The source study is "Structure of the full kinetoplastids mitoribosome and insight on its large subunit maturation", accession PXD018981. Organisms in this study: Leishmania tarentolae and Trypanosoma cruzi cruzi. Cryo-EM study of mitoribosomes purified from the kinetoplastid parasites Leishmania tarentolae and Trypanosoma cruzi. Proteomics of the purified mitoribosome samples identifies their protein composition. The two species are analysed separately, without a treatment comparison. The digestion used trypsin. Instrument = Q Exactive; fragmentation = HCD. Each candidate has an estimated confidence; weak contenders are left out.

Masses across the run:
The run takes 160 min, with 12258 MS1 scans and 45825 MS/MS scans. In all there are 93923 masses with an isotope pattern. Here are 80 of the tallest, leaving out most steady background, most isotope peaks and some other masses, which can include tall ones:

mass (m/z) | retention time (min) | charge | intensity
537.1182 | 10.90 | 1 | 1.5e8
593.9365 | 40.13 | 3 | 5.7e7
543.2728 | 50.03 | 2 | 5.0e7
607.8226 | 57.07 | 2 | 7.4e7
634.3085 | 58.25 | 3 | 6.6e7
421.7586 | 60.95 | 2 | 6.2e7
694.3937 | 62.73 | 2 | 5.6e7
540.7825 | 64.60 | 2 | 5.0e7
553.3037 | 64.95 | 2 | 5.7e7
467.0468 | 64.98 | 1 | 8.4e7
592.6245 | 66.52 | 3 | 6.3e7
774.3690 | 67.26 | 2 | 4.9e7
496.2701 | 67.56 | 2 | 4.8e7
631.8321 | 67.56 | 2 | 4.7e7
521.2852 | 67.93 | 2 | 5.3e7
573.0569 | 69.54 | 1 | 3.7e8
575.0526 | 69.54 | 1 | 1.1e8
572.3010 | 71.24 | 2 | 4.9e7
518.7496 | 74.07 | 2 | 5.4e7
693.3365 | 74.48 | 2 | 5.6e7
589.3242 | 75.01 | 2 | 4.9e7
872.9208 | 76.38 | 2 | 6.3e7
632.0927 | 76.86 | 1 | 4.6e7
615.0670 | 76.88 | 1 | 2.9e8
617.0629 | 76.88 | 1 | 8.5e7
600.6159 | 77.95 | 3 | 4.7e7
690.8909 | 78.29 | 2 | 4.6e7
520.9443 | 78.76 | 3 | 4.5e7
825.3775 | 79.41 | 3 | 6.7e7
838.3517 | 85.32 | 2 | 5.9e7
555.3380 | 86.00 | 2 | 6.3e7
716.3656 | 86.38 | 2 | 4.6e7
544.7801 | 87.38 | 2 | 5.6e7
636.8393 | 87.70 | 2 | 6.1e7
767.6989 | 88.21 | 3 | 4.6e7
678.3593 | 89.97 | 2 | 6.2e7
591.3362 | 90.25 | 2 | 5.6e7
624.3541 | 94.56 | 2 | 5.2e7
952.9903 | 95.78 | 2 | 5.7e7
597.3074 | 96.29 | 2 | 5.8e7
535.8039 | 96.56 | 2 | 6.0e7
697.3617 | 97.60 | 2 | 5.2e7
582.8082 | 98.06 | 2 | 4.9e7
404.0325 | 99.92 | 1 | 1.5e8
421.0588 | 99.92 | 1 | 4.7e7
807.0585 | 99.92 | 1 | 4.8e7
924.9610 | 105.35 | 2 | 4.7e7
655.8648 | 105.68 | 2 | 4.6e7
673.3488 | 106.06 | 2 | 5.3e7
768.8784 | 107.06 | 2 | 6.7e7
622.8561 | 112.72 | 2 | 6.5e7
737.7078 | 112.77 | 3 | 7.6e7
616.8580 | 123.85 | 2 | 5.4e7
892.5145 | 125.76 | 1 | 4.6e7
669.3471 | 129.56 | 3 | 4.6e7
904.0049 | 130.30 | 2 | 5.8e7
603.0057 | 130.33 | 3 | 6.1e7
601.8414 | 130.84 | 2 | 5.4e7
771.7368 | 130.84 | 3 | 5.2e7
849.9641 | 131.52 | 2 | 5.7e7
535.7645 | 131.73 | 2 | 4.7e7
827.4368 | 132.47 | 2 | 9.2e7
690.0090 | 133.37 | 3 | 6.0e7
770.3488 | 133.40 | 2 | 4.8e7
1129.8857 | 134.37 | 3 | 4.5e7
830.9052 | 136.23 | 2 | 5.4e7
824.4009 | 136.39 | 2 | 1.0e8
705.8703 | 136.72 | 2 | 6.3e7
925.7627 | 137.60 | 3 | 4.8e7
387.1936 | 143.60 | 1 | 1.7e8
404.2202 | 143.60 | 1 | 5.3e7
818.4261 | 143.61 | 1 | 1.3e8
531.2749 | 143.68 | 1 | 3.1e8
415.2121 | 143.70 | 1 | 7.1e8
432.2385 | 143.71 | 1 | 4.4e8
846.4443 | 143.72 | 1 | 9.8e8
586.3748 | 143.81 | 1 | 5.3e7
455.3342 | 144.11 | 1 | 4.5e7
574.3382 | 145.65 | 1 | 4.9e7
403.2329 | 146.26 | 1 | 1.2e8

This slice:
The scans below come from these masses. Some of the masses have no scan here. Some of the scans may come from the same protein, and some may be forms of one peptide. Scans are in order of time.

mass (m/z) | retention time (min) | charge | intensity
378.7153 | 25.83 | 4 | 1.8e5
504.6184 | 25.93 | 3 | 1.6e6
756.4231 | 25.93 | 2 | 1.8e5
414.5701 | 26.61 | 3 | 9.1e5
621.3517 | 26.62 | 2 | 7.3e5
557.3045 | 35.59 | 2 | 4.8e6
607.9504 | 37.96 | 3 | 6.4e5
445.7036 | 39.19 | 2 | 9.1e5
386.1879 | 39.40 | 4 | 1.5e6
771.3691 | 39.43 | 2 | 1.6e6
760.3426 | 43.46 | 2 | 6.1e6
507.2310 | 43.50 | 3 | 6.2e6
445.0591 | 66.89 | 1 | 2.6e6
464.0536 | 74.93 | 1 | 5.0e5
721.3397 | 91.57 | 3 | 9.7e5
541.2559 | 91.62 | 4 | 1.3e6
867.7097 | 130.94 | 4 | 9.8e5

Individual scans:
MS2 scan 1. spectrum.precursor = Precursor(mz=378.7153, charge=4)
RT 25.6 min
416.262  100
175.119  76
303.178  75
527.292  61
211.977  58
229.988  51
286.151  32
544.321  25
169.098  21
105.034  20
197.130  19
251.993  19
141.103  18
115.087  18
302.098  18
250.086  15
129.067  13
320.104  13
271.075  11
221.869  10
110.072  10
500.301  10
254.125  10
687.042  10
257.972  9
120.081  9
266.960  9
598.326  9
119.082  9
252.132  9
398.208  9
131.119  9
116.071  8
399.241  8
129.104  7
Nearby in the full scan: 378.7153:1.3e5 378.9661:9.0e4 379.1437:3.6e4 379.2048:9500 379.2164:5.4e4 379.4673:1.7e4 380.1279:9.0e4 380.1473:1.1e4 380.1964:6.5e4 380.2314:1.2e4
Best hit: NRKTPATQAQLQR [very strong]
Explained peaks:
416.262  100 (y3+)
175.119  76 (y1+)
303.178  75 (y2+)
527.292  61 (y4-NH3+)
211.977  58 (?)
229.988  51 (?)
286.151  32 (y2-NH3+)
544.321  25 (y4+)
169.098  21 (internal PA)
105.034  20 (?)
197.130  19 (?)
251.993  19 (?)
141.103  18 (internal PA-CO)
115.087  18 (?)
302.098  18 (?)
250.086  15 (?)
129.067  13 (?)
320.104  13 (?)
271.075  11 (?)
221.869  10 (?)
110.072  10 (?)
500.301  10 (?)
254.125  10 (b2-NH3+)
687.042  10 (?)
257.972  9 (?)
120.081  9 (?)
266.960  9 (?)
598.326  9 (y5-NH3+)
119.082  9 (?)
252.132  9 (?)
398.208  9 (internal PATQ)
131.119  9 (?)
116.071  8 (?)
399.241  8 (?)
129.104  7 (?)

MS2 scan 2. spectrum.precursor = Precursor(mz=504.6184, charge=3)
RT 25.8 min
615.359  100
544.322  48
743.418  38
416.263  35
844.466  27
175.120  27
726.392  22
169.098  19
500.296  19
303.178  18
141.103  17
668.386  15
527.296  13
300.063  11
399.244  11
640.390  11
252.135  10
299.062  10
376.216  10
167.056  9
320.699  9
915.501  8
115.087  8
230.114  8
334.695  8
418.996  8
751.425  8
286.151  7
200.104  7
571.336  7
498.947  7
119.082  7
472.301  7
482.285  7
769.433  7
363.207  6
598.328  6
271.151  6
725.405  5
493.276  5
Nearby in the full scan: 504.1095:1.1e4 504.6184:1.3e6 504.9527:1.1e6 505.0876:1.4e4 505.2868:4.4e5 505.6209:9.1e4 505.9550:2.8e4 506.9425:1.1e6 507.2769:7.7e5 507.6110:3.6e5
Same neutral mass as scan 1, in a different charge state and at about the same time. Shared peaks include scan 1's y1+, y2+, y3+ and y4+.
Best hit: NRKTPATQAQLQR [very strong]
Explained peaks:
615.359  100 (y5+)
544.322  48 (y4+)
743.418  38 (y6+)
416.263  35 (y3+)
844.466  27 (y7+)
175.120  27 (y1+)
726.392  22 (y6-NH3+)
169.098  19 (internal PA)
500.296  19 (b4+)
303.178  18 (y2+)
141.103  17 (internal PA-CO)
668.386  15 (b6+)
527.296  13 (y4-NH3+)
300.063  11 (?)
399.244  11 (b3+)
640.390  11 (a6+)
252.135  10 (?)
299.062  10 (?)
376.216  10 (b7-H2O++)
167.056  9 (?)
320.699  9 (?)
915.501  8 (y8+)
115.087  8 (?)
230.114  8 (internal TQ)
334.695  8 (b6++)
418.996  8 (?)
751.425  8 (b7-H2O+)
286.151  7 (y2-NH3+)
200.104  7 (internal QA)
571.336  7 (?)
498.947  7 (precursor-NH3+++)
119.082  7 (?)
472.301  7 (a4+)
482.285  7 (b4-H2O+)
769.433  7 (b7+)
363.207  6 (?)
598.328  6 (y5-NH3+)
271.151  6 (b2+)
725.405  5 (?)
493.276  5 (?)

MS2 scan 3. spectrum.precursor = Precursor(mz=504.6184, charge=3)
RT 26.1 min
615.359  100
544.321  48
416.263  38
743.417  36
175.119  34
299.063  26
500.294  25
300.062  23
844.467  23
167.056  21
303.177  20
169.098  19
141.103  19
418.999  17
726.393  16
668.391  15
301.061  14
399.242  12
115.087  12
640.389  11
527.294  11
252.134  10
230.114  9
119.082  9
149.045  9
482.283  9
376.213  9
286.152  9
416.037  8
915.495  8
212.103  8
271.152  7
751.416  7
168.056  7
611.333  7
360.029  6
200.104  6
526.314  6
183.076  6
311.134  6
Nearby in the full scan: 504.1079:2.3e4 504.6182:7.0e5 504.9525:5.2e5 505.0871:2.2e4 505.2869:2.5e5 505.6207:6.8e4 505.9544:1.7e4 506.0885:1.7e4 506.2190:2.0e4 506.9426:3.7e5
The same precursor as scan 2 and at about the same time. Shared peaks include scan 2's y1+, y2+, y3+, y4+, y5+, y6+, y7+ and y8+.
Best hit: NRKTPATQAQLQR [very strong]
Explained peaks:
615.359  100 (y5+)
544.321  48 (y4+)
416.263  38 (y3+)
743.417  36 (y6+)
175.119  34 (y1+)
299.063  26 (?)
500.294  25 (b4+)
300.062  23 (?)
844.467  23 (y7+)
167.056  21 (?)
303.177  20 (y2+)
169.098  19 (internal PA)
141.103  19 (internal PA-CO)
418.999  17 (?)
726.393  16 (y6-NH3+)
668.391  15 (b6+)
301.061  14 (?)
399.242  12 (?)
115.087  12 (?)
640.389  11 (a6+)
527.294  11 (y4-NH3+)
252.134  10 (?)
230.114  9 (internal TQ)
119.082  9 (?)
149.045  9 (?)
482.283  9 (b4-H2O+)
376.213  9 (b7-H2O++)
286.152  9 (y2-NH3+)
416.037  8 (?)
915.495  8 (y8+)
212.103  8 (internal TQ-H2O)
271.152  7 (b2+)
751.416  7 (b7-H2O+)
168.056  7 (?)
611.333  7 (?)
360.029  6 (?)
200.104  6 (internal QA)
526.314  6 (y4-H2O+)
183.076  6 (?)
311.134  6 (?)

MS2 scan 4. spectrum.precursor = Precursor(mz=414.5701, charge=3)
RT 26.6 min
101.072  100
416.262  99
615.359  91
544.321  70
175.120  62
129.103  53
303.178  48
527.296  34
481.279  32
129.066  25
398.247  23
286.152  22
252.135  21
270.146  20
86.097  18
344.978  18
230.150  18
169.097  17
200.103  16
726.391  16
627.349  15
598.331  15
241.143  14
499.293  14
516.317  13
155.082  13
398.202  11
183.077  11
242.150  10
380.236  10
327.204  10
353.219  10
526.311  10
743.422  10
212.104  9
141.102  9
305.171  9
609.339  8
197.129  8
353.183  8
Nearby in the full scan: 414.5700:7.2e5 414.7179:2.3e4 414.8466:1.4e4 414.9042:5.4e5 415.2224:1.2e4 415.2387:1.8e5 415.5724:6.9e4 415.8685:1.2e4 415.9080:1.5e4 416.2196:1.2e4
Relative to scan 1, this peptide measures about 270.14 Da lighter. The peaks in common include that scan's y1+, y2+, y3+ and y4+.
Best hit: KTPATQAQLQR [very strong]
Explained peaks:
101.072  100 (Q immonium)
416.262  99 (y3+)
615.359  91 (y5+)
544.321  70 (y4+)
175.120  62 (y1+)
129.103  53 (?)
303.178  48 (y2+)
527.296  34 (y4-NH3+)
481.279  32 (b5-H2O+)
129.066  25 (?)
398.247  23 (?)
286.152  22 (y2-NH3+)
252.135  21 (internal TPA-H2O)
270.146  20 (internal TPA)
86.097  18 (L/I immonium)
344.978  18 (?)
230.150  18 (b2+)
169.097  17 (internal PA)
200.103  16 (internal QA)
726.391  16 (y6-NH3+)
627.349  15 (b6+)
598.331  15 (y5-NH3+)
241.143  14 (b5-H2O++)
499.293  14 (b5+)
516.317  13 (?)
155.082  13 (?)
398.202  11 (internal PATQ)
183.077  11 (?)
242.150  10 (internal QL)
380.236  10 (b4-H2O+)
327.204  10 (b3+)
353.219  10 (?)
526.311  10 (y4-H2O+)
743.422  10 (y6+)
212.104  9 (?)
141.102  9 (internal PA-CO)
305.171  9 (b6-H2O++)
609.339  8 (b6-H2O+)
197.129  8 (?)
353.183  8 (?)

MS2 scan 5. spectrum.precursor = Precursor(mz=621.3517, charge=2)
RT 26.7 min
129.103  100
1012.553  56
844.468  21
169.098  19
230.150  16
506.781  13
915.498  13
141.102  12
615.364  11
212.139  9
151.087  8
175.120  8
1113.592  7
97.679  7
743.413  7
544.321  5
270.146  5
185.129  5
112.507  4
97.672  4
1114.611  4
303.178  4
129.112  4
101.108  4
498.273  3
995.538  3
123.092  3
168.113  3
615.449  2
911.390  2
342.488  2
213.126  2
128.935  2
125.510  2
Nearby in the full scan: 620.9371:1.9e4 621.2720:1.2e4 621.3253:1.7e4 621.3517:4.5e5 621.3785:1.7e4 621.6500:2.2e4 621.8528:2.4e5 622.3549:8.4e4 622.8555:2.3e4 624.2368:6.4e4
Same neutral mass as scan 4, at another charge and at about the same time. Shared peaks include scan 4's b2+, y1+, y2+, y4+, y5+ and y6+.
Best hit: KTPATQAQLQR [very strong]
Explained peaks:
129.103  100 (?)
1012.553  56 (y9+)
844.468  21 (y7+)
169.098  19 (internal PA)
230.150  16 (b2+)
506.781  13 (y9++)
915.498  13 (y8+)
141.102  12 (internal PA-CO)
615.364  11 (y5+)
212.139  9 (b2-H2O+)
151.087  8 (?)
175.120  8 (y1+)
1113.592  7 (y10+)
97.679  7 (?)
743.413  7 (y6+)
544.321  5 (y4+)
270.146  5 (internal TPA)
185.129  5 (?)
112.507  4 (?)
97.672  4 (?)
1114.611  4 (?)
303.178  4 (y2+)
129.112  4 (R immonium)
101.108  4 (a1+)
498.273  3 (y9-NH3++)
995.538  3 (y9-NH3+)
123.092  3 (?)
168.113  3 (?)
615.449  2 (?)
911.390  2 (?)
342.488  2 (?)
213.126  2 (b2-NH3+)
128.935  2 (?)
125.510  2 (?)

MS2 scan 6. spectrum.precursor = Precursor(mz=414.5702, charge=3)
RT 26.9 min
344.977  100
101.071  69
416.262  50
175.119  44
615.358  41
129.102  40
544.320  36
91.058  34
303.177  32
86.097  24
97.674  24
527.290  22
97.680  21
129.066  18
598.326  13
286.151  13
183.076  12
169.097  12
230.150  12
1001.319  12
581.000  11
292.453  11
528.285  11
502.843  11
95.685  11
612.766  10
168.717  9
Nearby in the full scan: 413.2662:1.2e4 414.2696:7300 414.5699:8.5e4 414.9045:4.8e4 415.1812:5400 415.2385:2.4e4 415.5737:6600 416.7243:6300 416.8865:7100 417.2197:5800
The same neutral mass as scan 5, in a different charge state and at about the same time. Shared peaks include scan 5's b2+, y1+, y2+, y4+ and y5+.
Best hit: KTPATQAQLQR [very strong]
Explained peaks:
344.977  100 (?)
101.071  69 (Q immonium)
416.262  50 (y3+)
175.119  44 (y1+)
615.358  41 (y5+)
129.102  40 (?)
544.320  36 (y4+)
91.058  34 (?)
303.177  32 (y2+)
86.097  24 (L/I immonium)
97.674  24 (?)
527.290  22 (y4-NH3+)
97.680  21 (?)
129.066  18 (?)
598.326  13 (y5-NH3+)
286.151  13 (y2-NH3+)
183.076  12 (?)
169.097  12 (internal PA)
230.150  12 (b2+)
1001.319  12 (?)
581.000  11 (?)
292.453  11 (?)
528.285  11 (?)
502.843  11 (?)
95.685  11 (?)
612.766  10 (?)
168.717  9 (?)

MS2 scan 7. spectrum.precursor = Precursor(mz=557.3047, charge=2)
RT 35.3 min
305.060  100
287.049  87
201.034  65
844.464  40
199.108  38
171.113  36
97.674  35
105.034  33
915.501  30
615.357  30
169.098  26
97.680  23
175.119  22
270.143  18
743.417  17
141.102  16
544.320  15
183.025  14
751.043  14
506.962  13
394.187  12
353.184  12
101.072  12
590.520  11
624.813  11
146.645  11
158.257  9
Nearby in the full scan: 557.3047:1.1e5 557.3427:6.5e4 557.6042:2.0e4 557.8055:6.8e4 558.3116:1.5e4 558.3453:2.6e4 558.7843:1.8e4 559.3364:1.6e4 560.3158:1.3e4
Relative to scan 4, this peptide measures about 128.09 Da lighter. Shared peaks include scan 4's y1+, y4+, y5+ and y6+. Moved by the same mass: scan 4's b3+ to 199.108 (b2+ here).
Best hit: TPATQAQLQR [very strong]
Explained peaks:
305.060  100 (?)
287.049  87 (?)
201.034  65 (?)
844.464  40 (y7+)
199.108  38 (b2+)
171.113  36 (a2+)
97.674  35 (?)
105.034  33 (?)
915.501  30 (y8+)
615.357  30 (y5+)
169.098  26 (?)
97.680  23 (?)
175.119  22 (y1+)
270.143  18 (b3+)
743.417  17 (y6+)
141.102  16 (?)
544.320  15 (y4+)
183.025  14 (?)
751.043  14 (?)
506.962  13 (?)
394.187  12 (?)
353.184  12 (b4-H2O+)
101.072  12 (Q immonium)
590.520  11 (?)
624.813  11 (?)
146.645  11 (?)
158.257  9 (?)

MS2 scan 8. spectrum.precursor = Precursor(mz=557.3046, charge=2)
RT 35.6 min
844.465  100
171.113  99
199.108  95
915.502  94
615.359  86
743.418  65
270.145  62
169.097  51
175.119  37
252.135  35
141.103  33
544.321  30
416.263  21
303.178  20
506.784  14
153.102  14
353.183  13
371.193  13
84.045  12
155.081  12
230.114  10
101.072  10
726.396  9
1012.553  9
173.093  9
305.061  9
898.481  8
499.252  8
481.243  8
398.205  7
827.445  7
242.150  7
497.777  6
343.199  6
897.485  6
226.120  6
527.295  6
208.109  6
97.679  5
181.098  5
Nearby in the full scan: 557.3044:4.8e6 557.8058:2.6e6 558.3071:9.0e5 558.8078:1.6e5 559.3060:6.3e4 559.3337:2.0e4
The same precursor as scan 7 and at about the same time. Shared peaks include that scan's b2+, b3+, y1+, y4+, y5+, y6+, y7+ and y8+.
Best hit: TPATQAQLQR [very strong]
Explained peaks:
844.465  100 (y7+)
171.113  99 (a2+)
199.108  95 (b2+)
915.502  94 (y8+)
615.359  86 (y5+)
743.418  65 (y6+)
270.145  62 (b3+)
169.097  51 (internal PA)
175.119  37 (y1+)
252.135  35 (b3-H2O+)
141.103  33 (internal PA-CO)
544.321  30 (y4+)
416.263  21 (y3+)
303.178  20 (y2+)
506.784  14 (y9++)
153.102  14 (?)
353.183  13 (b4-H2O+)
371.193  13 (b4+)
84.045  12 (Q-NH3 immonium)
155.081  12 (internal AT-H2O)
230.114  10 (internal TQ)
101.072  10 (Q immonium)
726.396  9 (y6-NH3+)
1012.553  9 (y9+)
173.093  9 (internal AT)
305.061  9 (?)
898.481  8 (y8-NH3+)
499.252  8 (b5+)
481.243  8 (b5-H2O+)
398.205  7 (internal PATQ)
827.445  7 (y7-NH3+)
242.150  7 (a3+)
497.777  6 (y9-H2O++)
343.199  6 (a4+)
897.485  6 (y8-H2O+)
226.120  6 (?)
527.295  6 (y4-NH3+)
208.109  6 (?)
97.679  5 (?)
181.098  5 (b2-H2O+)

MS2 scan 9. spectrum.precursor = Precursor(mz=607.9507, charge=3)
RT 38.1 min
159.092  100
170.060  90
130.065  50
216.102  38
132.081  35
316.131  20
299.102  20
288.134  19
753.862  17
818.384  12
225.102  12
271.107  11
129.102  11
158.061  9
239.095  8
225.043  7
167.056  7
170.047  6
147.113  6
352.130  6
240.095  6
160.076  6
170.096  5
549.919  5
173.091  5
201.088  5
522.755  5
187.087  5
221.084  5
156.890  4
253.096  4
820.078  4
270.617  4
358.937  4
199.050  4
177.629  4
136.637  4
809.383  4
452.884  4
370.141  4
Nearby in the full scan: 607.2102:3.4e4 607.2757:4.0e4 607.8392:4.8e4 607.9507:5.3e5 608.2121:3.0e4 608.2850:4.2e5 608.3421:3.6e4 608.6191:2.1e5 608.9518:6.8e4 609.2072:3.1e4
Best hit: WEAEEARNTEERSSK [weak]
Explained peaks:
159.092  100 (W immonium)
170.060  90 (?)
130.065  50 (?)
216.102  38 (?)
132.081  35 (?)
316.131  20 (b2+)
299.102  20 (?)
288.134  19 (a2+)
753.862  17 (y13++)
818.384  12 (y14++)
225.102  12 (?)
271.107  11 (?)
129.102  11 (y1-H2O+)
158.061  9 (?)
239.095  8 (?)
225.043  7 (?)
167.056  7 (?)
170.047  6 (?)
147.113  6 (y1+)
352.130  6 (?)
240.095  6 (?)
160.076  6 (?)
170.096  5 (?)
549.919  5 (?)
173.091  5 (?)
201.088  5 (?)
522.755  5 (?)
187.087  5 (?)
221.084  5 (?)
156.890  4 (?)
253.096  4 (?)
820.078  4 (?)
270.617  4 (?)
358.937  4 (?)
199.050  4 (?)
177.629  4 (?)
136.637  4 (?)
809.383  4 (y14-H2O++)
452.884  4 (?)
370.141  4 (?)

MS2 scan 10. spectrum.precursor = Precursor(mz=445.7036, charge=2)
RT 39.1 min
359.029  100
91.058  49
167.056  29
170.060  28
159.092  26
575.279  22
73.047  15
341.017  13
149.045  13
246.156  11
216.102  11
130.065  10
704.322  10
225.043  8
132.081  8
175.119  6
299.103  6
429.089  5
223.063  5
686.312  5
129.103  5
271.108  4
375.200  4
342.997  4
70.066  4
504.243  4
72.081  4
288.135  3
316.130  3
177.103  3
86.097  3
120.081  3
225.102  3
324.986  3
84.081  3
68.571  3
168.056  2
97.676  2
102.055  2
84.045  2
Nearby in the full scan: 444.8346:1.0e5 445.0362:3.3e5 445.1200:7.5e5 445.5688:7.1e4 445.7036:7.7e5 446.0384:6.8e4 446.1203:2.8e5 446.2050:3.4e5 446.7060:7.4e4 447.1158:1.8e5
Best hit: WEAEEAR [very strong]
Explained peaks:
359.029  100 (?)
91.058  49 (?)
167.056  29 (?)
170.060  28 (?)
159.092  26 (W immonium)
575.279  22 (y5+)
73.047  15 (?)
341.017  13 (?)
149.045  13 (?)
246.156  11 (y2+)
216.102  11 (?)
130.065  10 (?)
704.322  10 (y6+)
225.043  8 (?)
132.081  8 (?)
175.119  6 (y1+)
299.103  6 (?)
429.089  5 (?)
223.063  5 (?)
686.312  5 (y6-H2O+)
129.103  5 (?)
271.108  4 (?)
375.200  4 (y3+)
342.997  4 (?)
70.066  4 (?)
504.243  4 (y4+)
72.081  4 (?)
288.135  3 (a2+)
316.130  3 (b2+)
177.103  3 (?)
86.097  3 (?)
120.081  3 (?)
225.102  3 (?)
324.986  3 (?)
84.081  3 (?)
68.571  3 (?)
168.056  2 (?)
97.676  2 (?)
102.055  2 (E immonium)
84.045  2 (E-H2O immonium)

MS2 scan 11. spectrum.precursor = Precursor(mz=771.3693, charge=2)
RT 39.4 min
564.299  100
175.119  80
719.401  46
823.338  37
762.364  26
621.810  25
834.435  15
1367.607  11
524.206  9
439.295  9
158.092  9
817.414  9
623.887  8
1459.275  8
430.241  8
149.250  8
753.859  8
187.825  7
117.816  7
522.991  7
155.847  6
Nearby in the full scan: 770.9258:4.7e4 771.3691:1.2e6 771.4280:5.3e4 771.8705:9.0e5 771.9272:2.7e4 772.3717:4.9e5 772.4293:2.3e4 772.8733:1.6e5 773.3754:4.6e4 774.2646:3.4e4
Best hit: SPDDHRDSLASSVR [strong]
Explained peaks:
564.299  100 (y10++)
175.119  80 (y1+)
719.401  46 (y7+)
823.338  37 (b7+)
762.364  26 (precursor-H2O++)
621.810  25 (y11++)
834.435  15 (y8+)
1367.607  11 (b13+)
524.206  9 (?)
439.295  9 (?)
158.092  9 (y1-NH3+)
817.414  9 (y8-NH3+)
623.887  8 (?)
1459.275  8 (?)
430.241  8 (y4-H2O+)
149.250  8 (?)
753.859  8 (?)
187.825  7 (?)
117.816  7 (?)
522.991  7 (?)
155.847  6 (?)

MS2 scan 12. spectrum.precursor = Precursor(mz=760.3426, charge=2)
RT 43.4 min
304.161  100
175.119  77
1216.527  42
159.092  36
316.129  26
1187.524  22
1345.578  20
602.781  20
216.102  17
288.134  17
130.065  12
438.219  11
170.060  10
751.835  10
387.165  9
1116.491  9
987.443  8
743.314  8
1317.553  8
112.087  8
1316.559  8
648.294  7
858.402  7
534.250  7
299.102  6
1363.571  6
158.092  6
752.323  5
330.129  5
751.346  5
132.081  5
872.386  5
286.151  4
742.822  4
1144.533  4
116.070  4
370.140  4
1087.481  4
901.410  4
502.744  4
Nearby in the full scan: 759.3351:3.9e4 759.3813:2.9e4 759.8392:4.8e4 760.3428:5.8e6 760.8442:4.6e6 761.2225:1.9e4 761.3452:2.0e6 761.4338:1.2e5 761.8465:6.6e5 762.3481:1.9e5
Best hit: WEAEEARNTEER [very strong]
Explained peaks:
304.161  100 (y2+)
175.119  77 (y1+)
1216.527  42 (b10+)
159.092  36 (W immonium)
316.129  26 (b2+)
1187.524  22 (y10-NH3+)
1345.578  20 (b11+)
602.781  20 (y10++)
216.102  17 (?)
288.134  17 (a2+)
130.065  12 (?)
438.219  11 (y7++)
170.060  10 (?)
751.835  10 (precursor-NH3++)
387.165  9 (b3+)
1116.491  9 (y9-NH3+)
987.443  8 (y8-NH3+)
743.314  8 (?)
1317.553  8 (y11-NH3+ M+1)
112.087  8 (R-NH3 immonium)
1316.559  8 (y11-NH3+)
648.294  7 (y5+)
858.402  7 (y7-NH3+)
534.250  7 (y4+)
299.102  6 (?)
1363.571  6 (?)
158.092  6 (y1-NH3+)
752.323  5 (?)
330.129  5 (internal EAE)
751.346  5 (?)
132.081  5 (?)
872.386  5 (b7+)
286.151  4 (y2-H2O+)
742.822  4 (?)
1144.533  4 (?)
116.070  4 (?)
370.140  4 (?)
1087.481  4 (b9+)
901.410  4 (?)
502.744  4 (y8++)

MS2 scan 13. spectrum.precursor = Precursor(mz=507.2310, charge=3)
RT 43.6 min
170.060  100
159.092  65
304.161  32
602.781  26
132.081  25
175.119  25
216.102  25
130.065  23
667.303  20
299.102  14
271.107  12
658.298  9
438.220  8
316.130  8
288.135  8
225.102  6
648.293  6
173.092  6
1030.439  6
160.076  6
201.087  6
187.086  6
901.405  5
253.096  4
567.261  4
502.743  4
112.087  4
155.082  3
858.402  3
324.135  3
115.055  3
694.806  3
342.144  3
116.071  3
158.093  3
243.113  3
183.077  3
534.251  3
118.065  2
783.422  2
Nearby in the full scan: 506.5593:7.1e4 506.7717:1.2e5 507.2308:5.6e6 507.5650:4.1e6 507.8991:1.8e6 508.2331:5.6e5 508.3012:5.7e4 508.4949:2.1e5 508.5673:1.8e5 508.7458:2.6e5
Same neutral mass as scan 12, at another charge and at about the same time. Recurring here: scan 12's b2+, y1+, y2+, y4+, y5+, y7++, y8++ and y10++.
Best hit: WEAEEARNTEER [very strong]
Explained peaks:
170.060  100 (?)
159.092  65 (W immonium)
304.161  32 (y2+)
602.781  26 (y10++)
132.081  25 (?)
175.119  25 (y1+)
216.102  25 (?)
130.065  23 (?)
667.303  20 (y11++)
299.102  14 (?)
271.107  12 (?)
658.298  9 (y11-H2O++)
438.220  8 (y7++)
316.130  8 (b2+)
288.135  8 (a2+)
225.102  6 (?)
648.293  6 (y5+)
173.092  6 (internal EA-CO)
1030.439  6 (?)
160.076  6 (?)
201.087  6 (internal EA)
187.086  6 (?)
901.405  5 (?)
253.096  4 (?)
567.261  4 (y9++)
502.743  4 (y8++)
112.087  4 (R-NH3 immonium)
155.082  3 (?)
858.402  3 (y7-NH3+)
324.135  3 (?)
115.055  3 (?)
694.806  3 (?)
342.144  3 (?)
116.071  3 (?)
158.093  3 (y1-NH3+)
243.113  3 (?)
183.077  3 (internal EA-H2O)
534.251  3 (y4+)
118.065  2 (?)
783.422  2 (?)

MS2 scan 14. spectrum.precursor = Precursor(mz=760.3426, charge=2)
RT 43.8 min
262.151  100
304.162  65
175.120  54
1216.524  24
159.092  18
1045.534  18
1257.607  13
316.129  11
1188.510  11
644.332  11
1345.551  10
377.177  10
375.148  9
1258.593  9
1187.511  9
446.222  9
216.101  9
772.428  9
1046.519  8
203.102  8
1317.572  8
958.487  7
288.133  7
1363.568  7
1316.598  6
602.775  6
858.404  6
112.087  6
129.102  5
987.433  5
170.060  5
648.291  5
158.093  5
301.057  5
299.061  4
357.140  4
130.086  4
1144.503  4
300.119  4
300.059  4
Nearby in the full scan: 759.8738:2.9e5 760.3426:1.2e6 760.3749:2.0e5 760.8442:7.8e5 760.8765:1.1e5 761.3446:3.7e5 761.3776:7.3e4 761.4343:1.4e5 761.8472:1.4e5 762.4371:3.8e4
Same precursor as scan 12 and at about the same time. Shared peaks include scan 12's b2+, b10+, b11+, y1+, y2+, y5+ and y10++.
Best hit: WEAEEARNTEER [strong]
Explained peaks:
262.151  100 (?)
304.162  65 (y2+)
175.120  54 (y1+)
1216.524  24 (b10+)
159.092  18 (W immonium)
1045.534  18 (?)
1257.607  13 (?)
316.129  11 (b2+)
1188.510  11 (y10-NH3+ M+1)
644.332  11 (?)
1345.551  10 (b11+)
377.177  10 (?)
375.148  9 (?)
1258.593  9 (?)
1187.511  9 (y10-NH3+)
446.222  9 (?)
216.101  9 (?)
772.428  9 (?)
1046.519  8 (?)
203.102  8 (?)
1317.572  8 (a11+)
958.487  7 (?)
288.133  7 (a2+)
1363.568  7 (?)
1316.598  6 (?)
602.775  6 (y10++)
858.404  6 (y7-NH3+)
112.087  6 (R-NH3 immonium)
129.102  5 (?)
987.433  5 (y8-NH3+)
170.060  5 (?)
648.291  5 (y5+)
158.093  5 (y1-NH3+)
301.057  5 (?)
299.061  4 (?)
357.140  4 (?)
130.086  4 (?)
1144.503  4 (?)
300.119  4 (?)
300.059  4 (?)

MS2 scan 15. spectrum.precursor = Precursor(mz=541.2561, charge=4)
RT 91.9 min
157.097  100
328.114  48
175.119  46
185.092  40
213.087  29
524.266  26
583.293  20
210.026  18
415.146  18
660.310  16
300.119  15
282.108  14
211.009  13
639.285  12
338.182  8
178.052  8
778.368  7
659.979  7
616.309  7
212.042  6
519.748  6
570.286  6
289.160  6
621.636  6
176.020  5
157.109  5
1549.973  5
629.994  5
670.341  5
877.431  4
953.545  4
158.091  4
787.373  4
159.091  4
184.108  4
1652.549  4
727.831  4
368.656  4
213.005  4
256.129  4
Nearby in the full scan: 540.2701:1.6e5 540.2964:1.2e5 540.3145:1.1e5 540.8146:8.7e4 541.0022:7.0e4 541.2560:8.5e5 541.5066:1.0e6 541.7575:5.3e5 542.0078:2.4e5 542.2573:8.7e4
Best hit: SPDDHRDSLASSVRDWYR [very strong]
Explained peaks:
157.097  100 (a2+)
328.114  48 (internal PDD)
175.119  46 (y1+)
185.092  40 (b2+)
213.087  29 (internal PD)
524.266  26 (y3+)
583.293  20 (y14+++)
210.026  18 (?)
415.146  18 (b4+)
660.310  16 (y16+++ M+1)
300.119  15 (b3+)
282.108  14 (b3-H2O+)
211.009  13 (?)
639.285  12 (y4+)
338.182  8 (y2+)
178.052  8 (?)
778.368  7 (y5-NH3+)
659.979  7 (y16+++)
616.309  7 (?)
212.042  6 (?)
519.748  6 (?)
570.286  6 (y9++)
289.160  6 (?)
621.636  6 (y15+++)
176.020  5 (?)
157.109  5 (y1-H2O+)
1549.973  5 (?)
629.994  5 (?)
670.341  5 (y11++)
877.431  4 (y6-NH3+)
953.545  4 (?)
158.091  4 (y1-NH3+)
787.373  4 (?)
159.091  4 (W immonium)
184.108  4 (?)
1652.549  4 (?)
727.831  4 (?)
368.656  4 (?)
213.005  4 (?)
256.129  4 (?)

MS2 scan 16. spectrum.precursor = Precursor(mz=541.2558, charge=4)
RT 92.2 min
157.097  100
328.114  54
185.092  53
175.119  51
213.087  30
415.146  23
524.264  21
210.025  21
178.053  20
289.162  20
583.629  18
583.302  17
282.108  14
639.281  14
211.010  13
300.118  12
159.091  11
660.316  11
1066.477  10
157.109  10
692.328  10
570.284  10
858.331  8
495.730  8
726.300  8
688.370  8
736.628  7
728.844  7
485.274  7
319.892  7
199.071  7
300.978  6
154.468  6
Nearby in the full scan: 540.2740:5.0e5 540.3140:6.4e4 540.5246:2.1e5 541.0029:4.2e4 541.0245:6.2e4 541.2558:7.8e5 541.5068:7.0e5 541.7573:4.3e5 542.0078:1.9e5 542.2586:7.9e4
The same precursor as scan 15 and at about the same time. The peaks in common include that scan's b2+, b3+, b4+, y1+, y3+ and y9++.
Best hit: SPDDHRDSLASSVRDWYR [strong]
Explained peaks:
157.097  100 (a2+)
328.114  54 (internal PDD)
185.092  53 (b2+)
175.119  51 (y1+)
213.087  30 (internal PD)
415.146  23 (b4+)
524.264  21 (y3+)
210.025  21 (?)
178.053  20 (?)
289.162  20 (?)
583.629  18 (?)
583.302  17 (?)
282.108  14 (b3-H2O+)
639.281  14 (?)
211.010  13 (?)
300.118  12 (b3+)
159.091  11 (W immonium)
660.316  11 (?)
1066.477  10 (?)
157.109  10 (y1-H2O+)
692.328  10 (y17+++)
570.284  10 (y9++)
858.331  8 (?)
495.730  8 (?)
726.300  8 (?)
688.370  8 (?)
736.628  7 (?)
728.844  7 (?)
485.274  7 (?)
319.892  7 (?)
199.071  7 (?)
300.978  6 (?)
154.468  6 (?)

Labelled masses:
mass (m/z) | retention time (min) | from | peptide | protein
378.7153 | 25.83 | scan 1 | NRKTPATQAQLQR | Pentacotripeptide-repeat region of PRORP domain-containing protein (A0A640KET7)
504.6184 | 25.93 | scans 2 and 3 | NRKTPATQAQLQR | Pentacotripeptide-repeat region of PRORP domain-containing protein (A0A640KET7)
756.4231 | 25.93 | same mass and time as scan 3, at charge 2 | NRKTPATQAQLQR | Pentacotripeptide-repeat region of PRORP domain-containing protein (A0A640KET7)
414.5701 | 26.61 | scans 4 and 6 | KTPATQAQLQR | Pentacotripeptide-repeat region of PRORP domain-containing protein (A0A640KET7)
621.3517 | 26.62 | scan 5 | KTPATQAQLQR | Pentacotripeptide-repeat region of PRORP domain-containing protein (A0A640KET7)
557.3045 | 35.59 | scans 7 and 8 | TPATQAQLQR | Pentacotripeptide-repeat region of PRORP domain-containing protein (A0A640KET7)
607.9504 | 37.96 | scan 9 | WEAEEARNTEERSSK (uncertain) | Pentacotripeptide-repeat region of PRORP domain-containing protein (A0A640KET7), if the peptide is right
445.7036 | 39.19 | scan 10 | WEAEEAR | Pentacotripeptide-repeat region of PRORP domain-containing protein (A0A640KET7)
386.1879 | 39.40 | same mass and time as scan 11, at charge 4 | SPDDHRDSLASSVR | Pentacotripeptide-repeat region of PRORP domain-containing protein (A0A640KET7)
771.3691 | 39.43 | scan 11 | SPDDHRDSLASSVR | Pentacotripeptide-repeat region of PRORP domain-containing protein (A0A640KET7)
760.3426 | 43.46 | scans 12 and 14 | WEAEEARNTEER | Pentacotripeptide-repeat region of PRORP domain-containing protein (A0A640KET7)
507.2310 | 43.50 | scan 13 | WEAEEARNTEER | Pentacotripeptide-repeat region of PRORP domain-containing protein (A0A640KET7)
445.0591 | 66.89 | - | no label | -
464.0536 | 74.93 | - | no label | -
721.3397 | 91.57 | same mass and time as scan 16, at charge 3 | SPDDHRDSLASSVRDWYR | Pentacotripeptide-repeat region of PRORP domain-containing protein (A0A640KET7)
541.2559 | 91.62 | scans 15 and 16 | SPDDHRDSLASSVRDWYR | Pentacotripeptide-repeat region of PRORP domain-containing protein (A0A640KET7)
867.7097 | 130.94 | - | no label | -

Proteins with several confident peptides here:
- Scans 1, 2, 3, 4, 5, 6, 7, 8, 10, 11, 12, 13, 14, 15 and 16: 7 peptides of Pentacotripeptide-repeat region of PRORP domain-containing protein (LtaPh_2017200, A0A640KET7). These scans cover residues 958-975 and 977-1001 of its 1018 residues. Scan 9 may belong here too.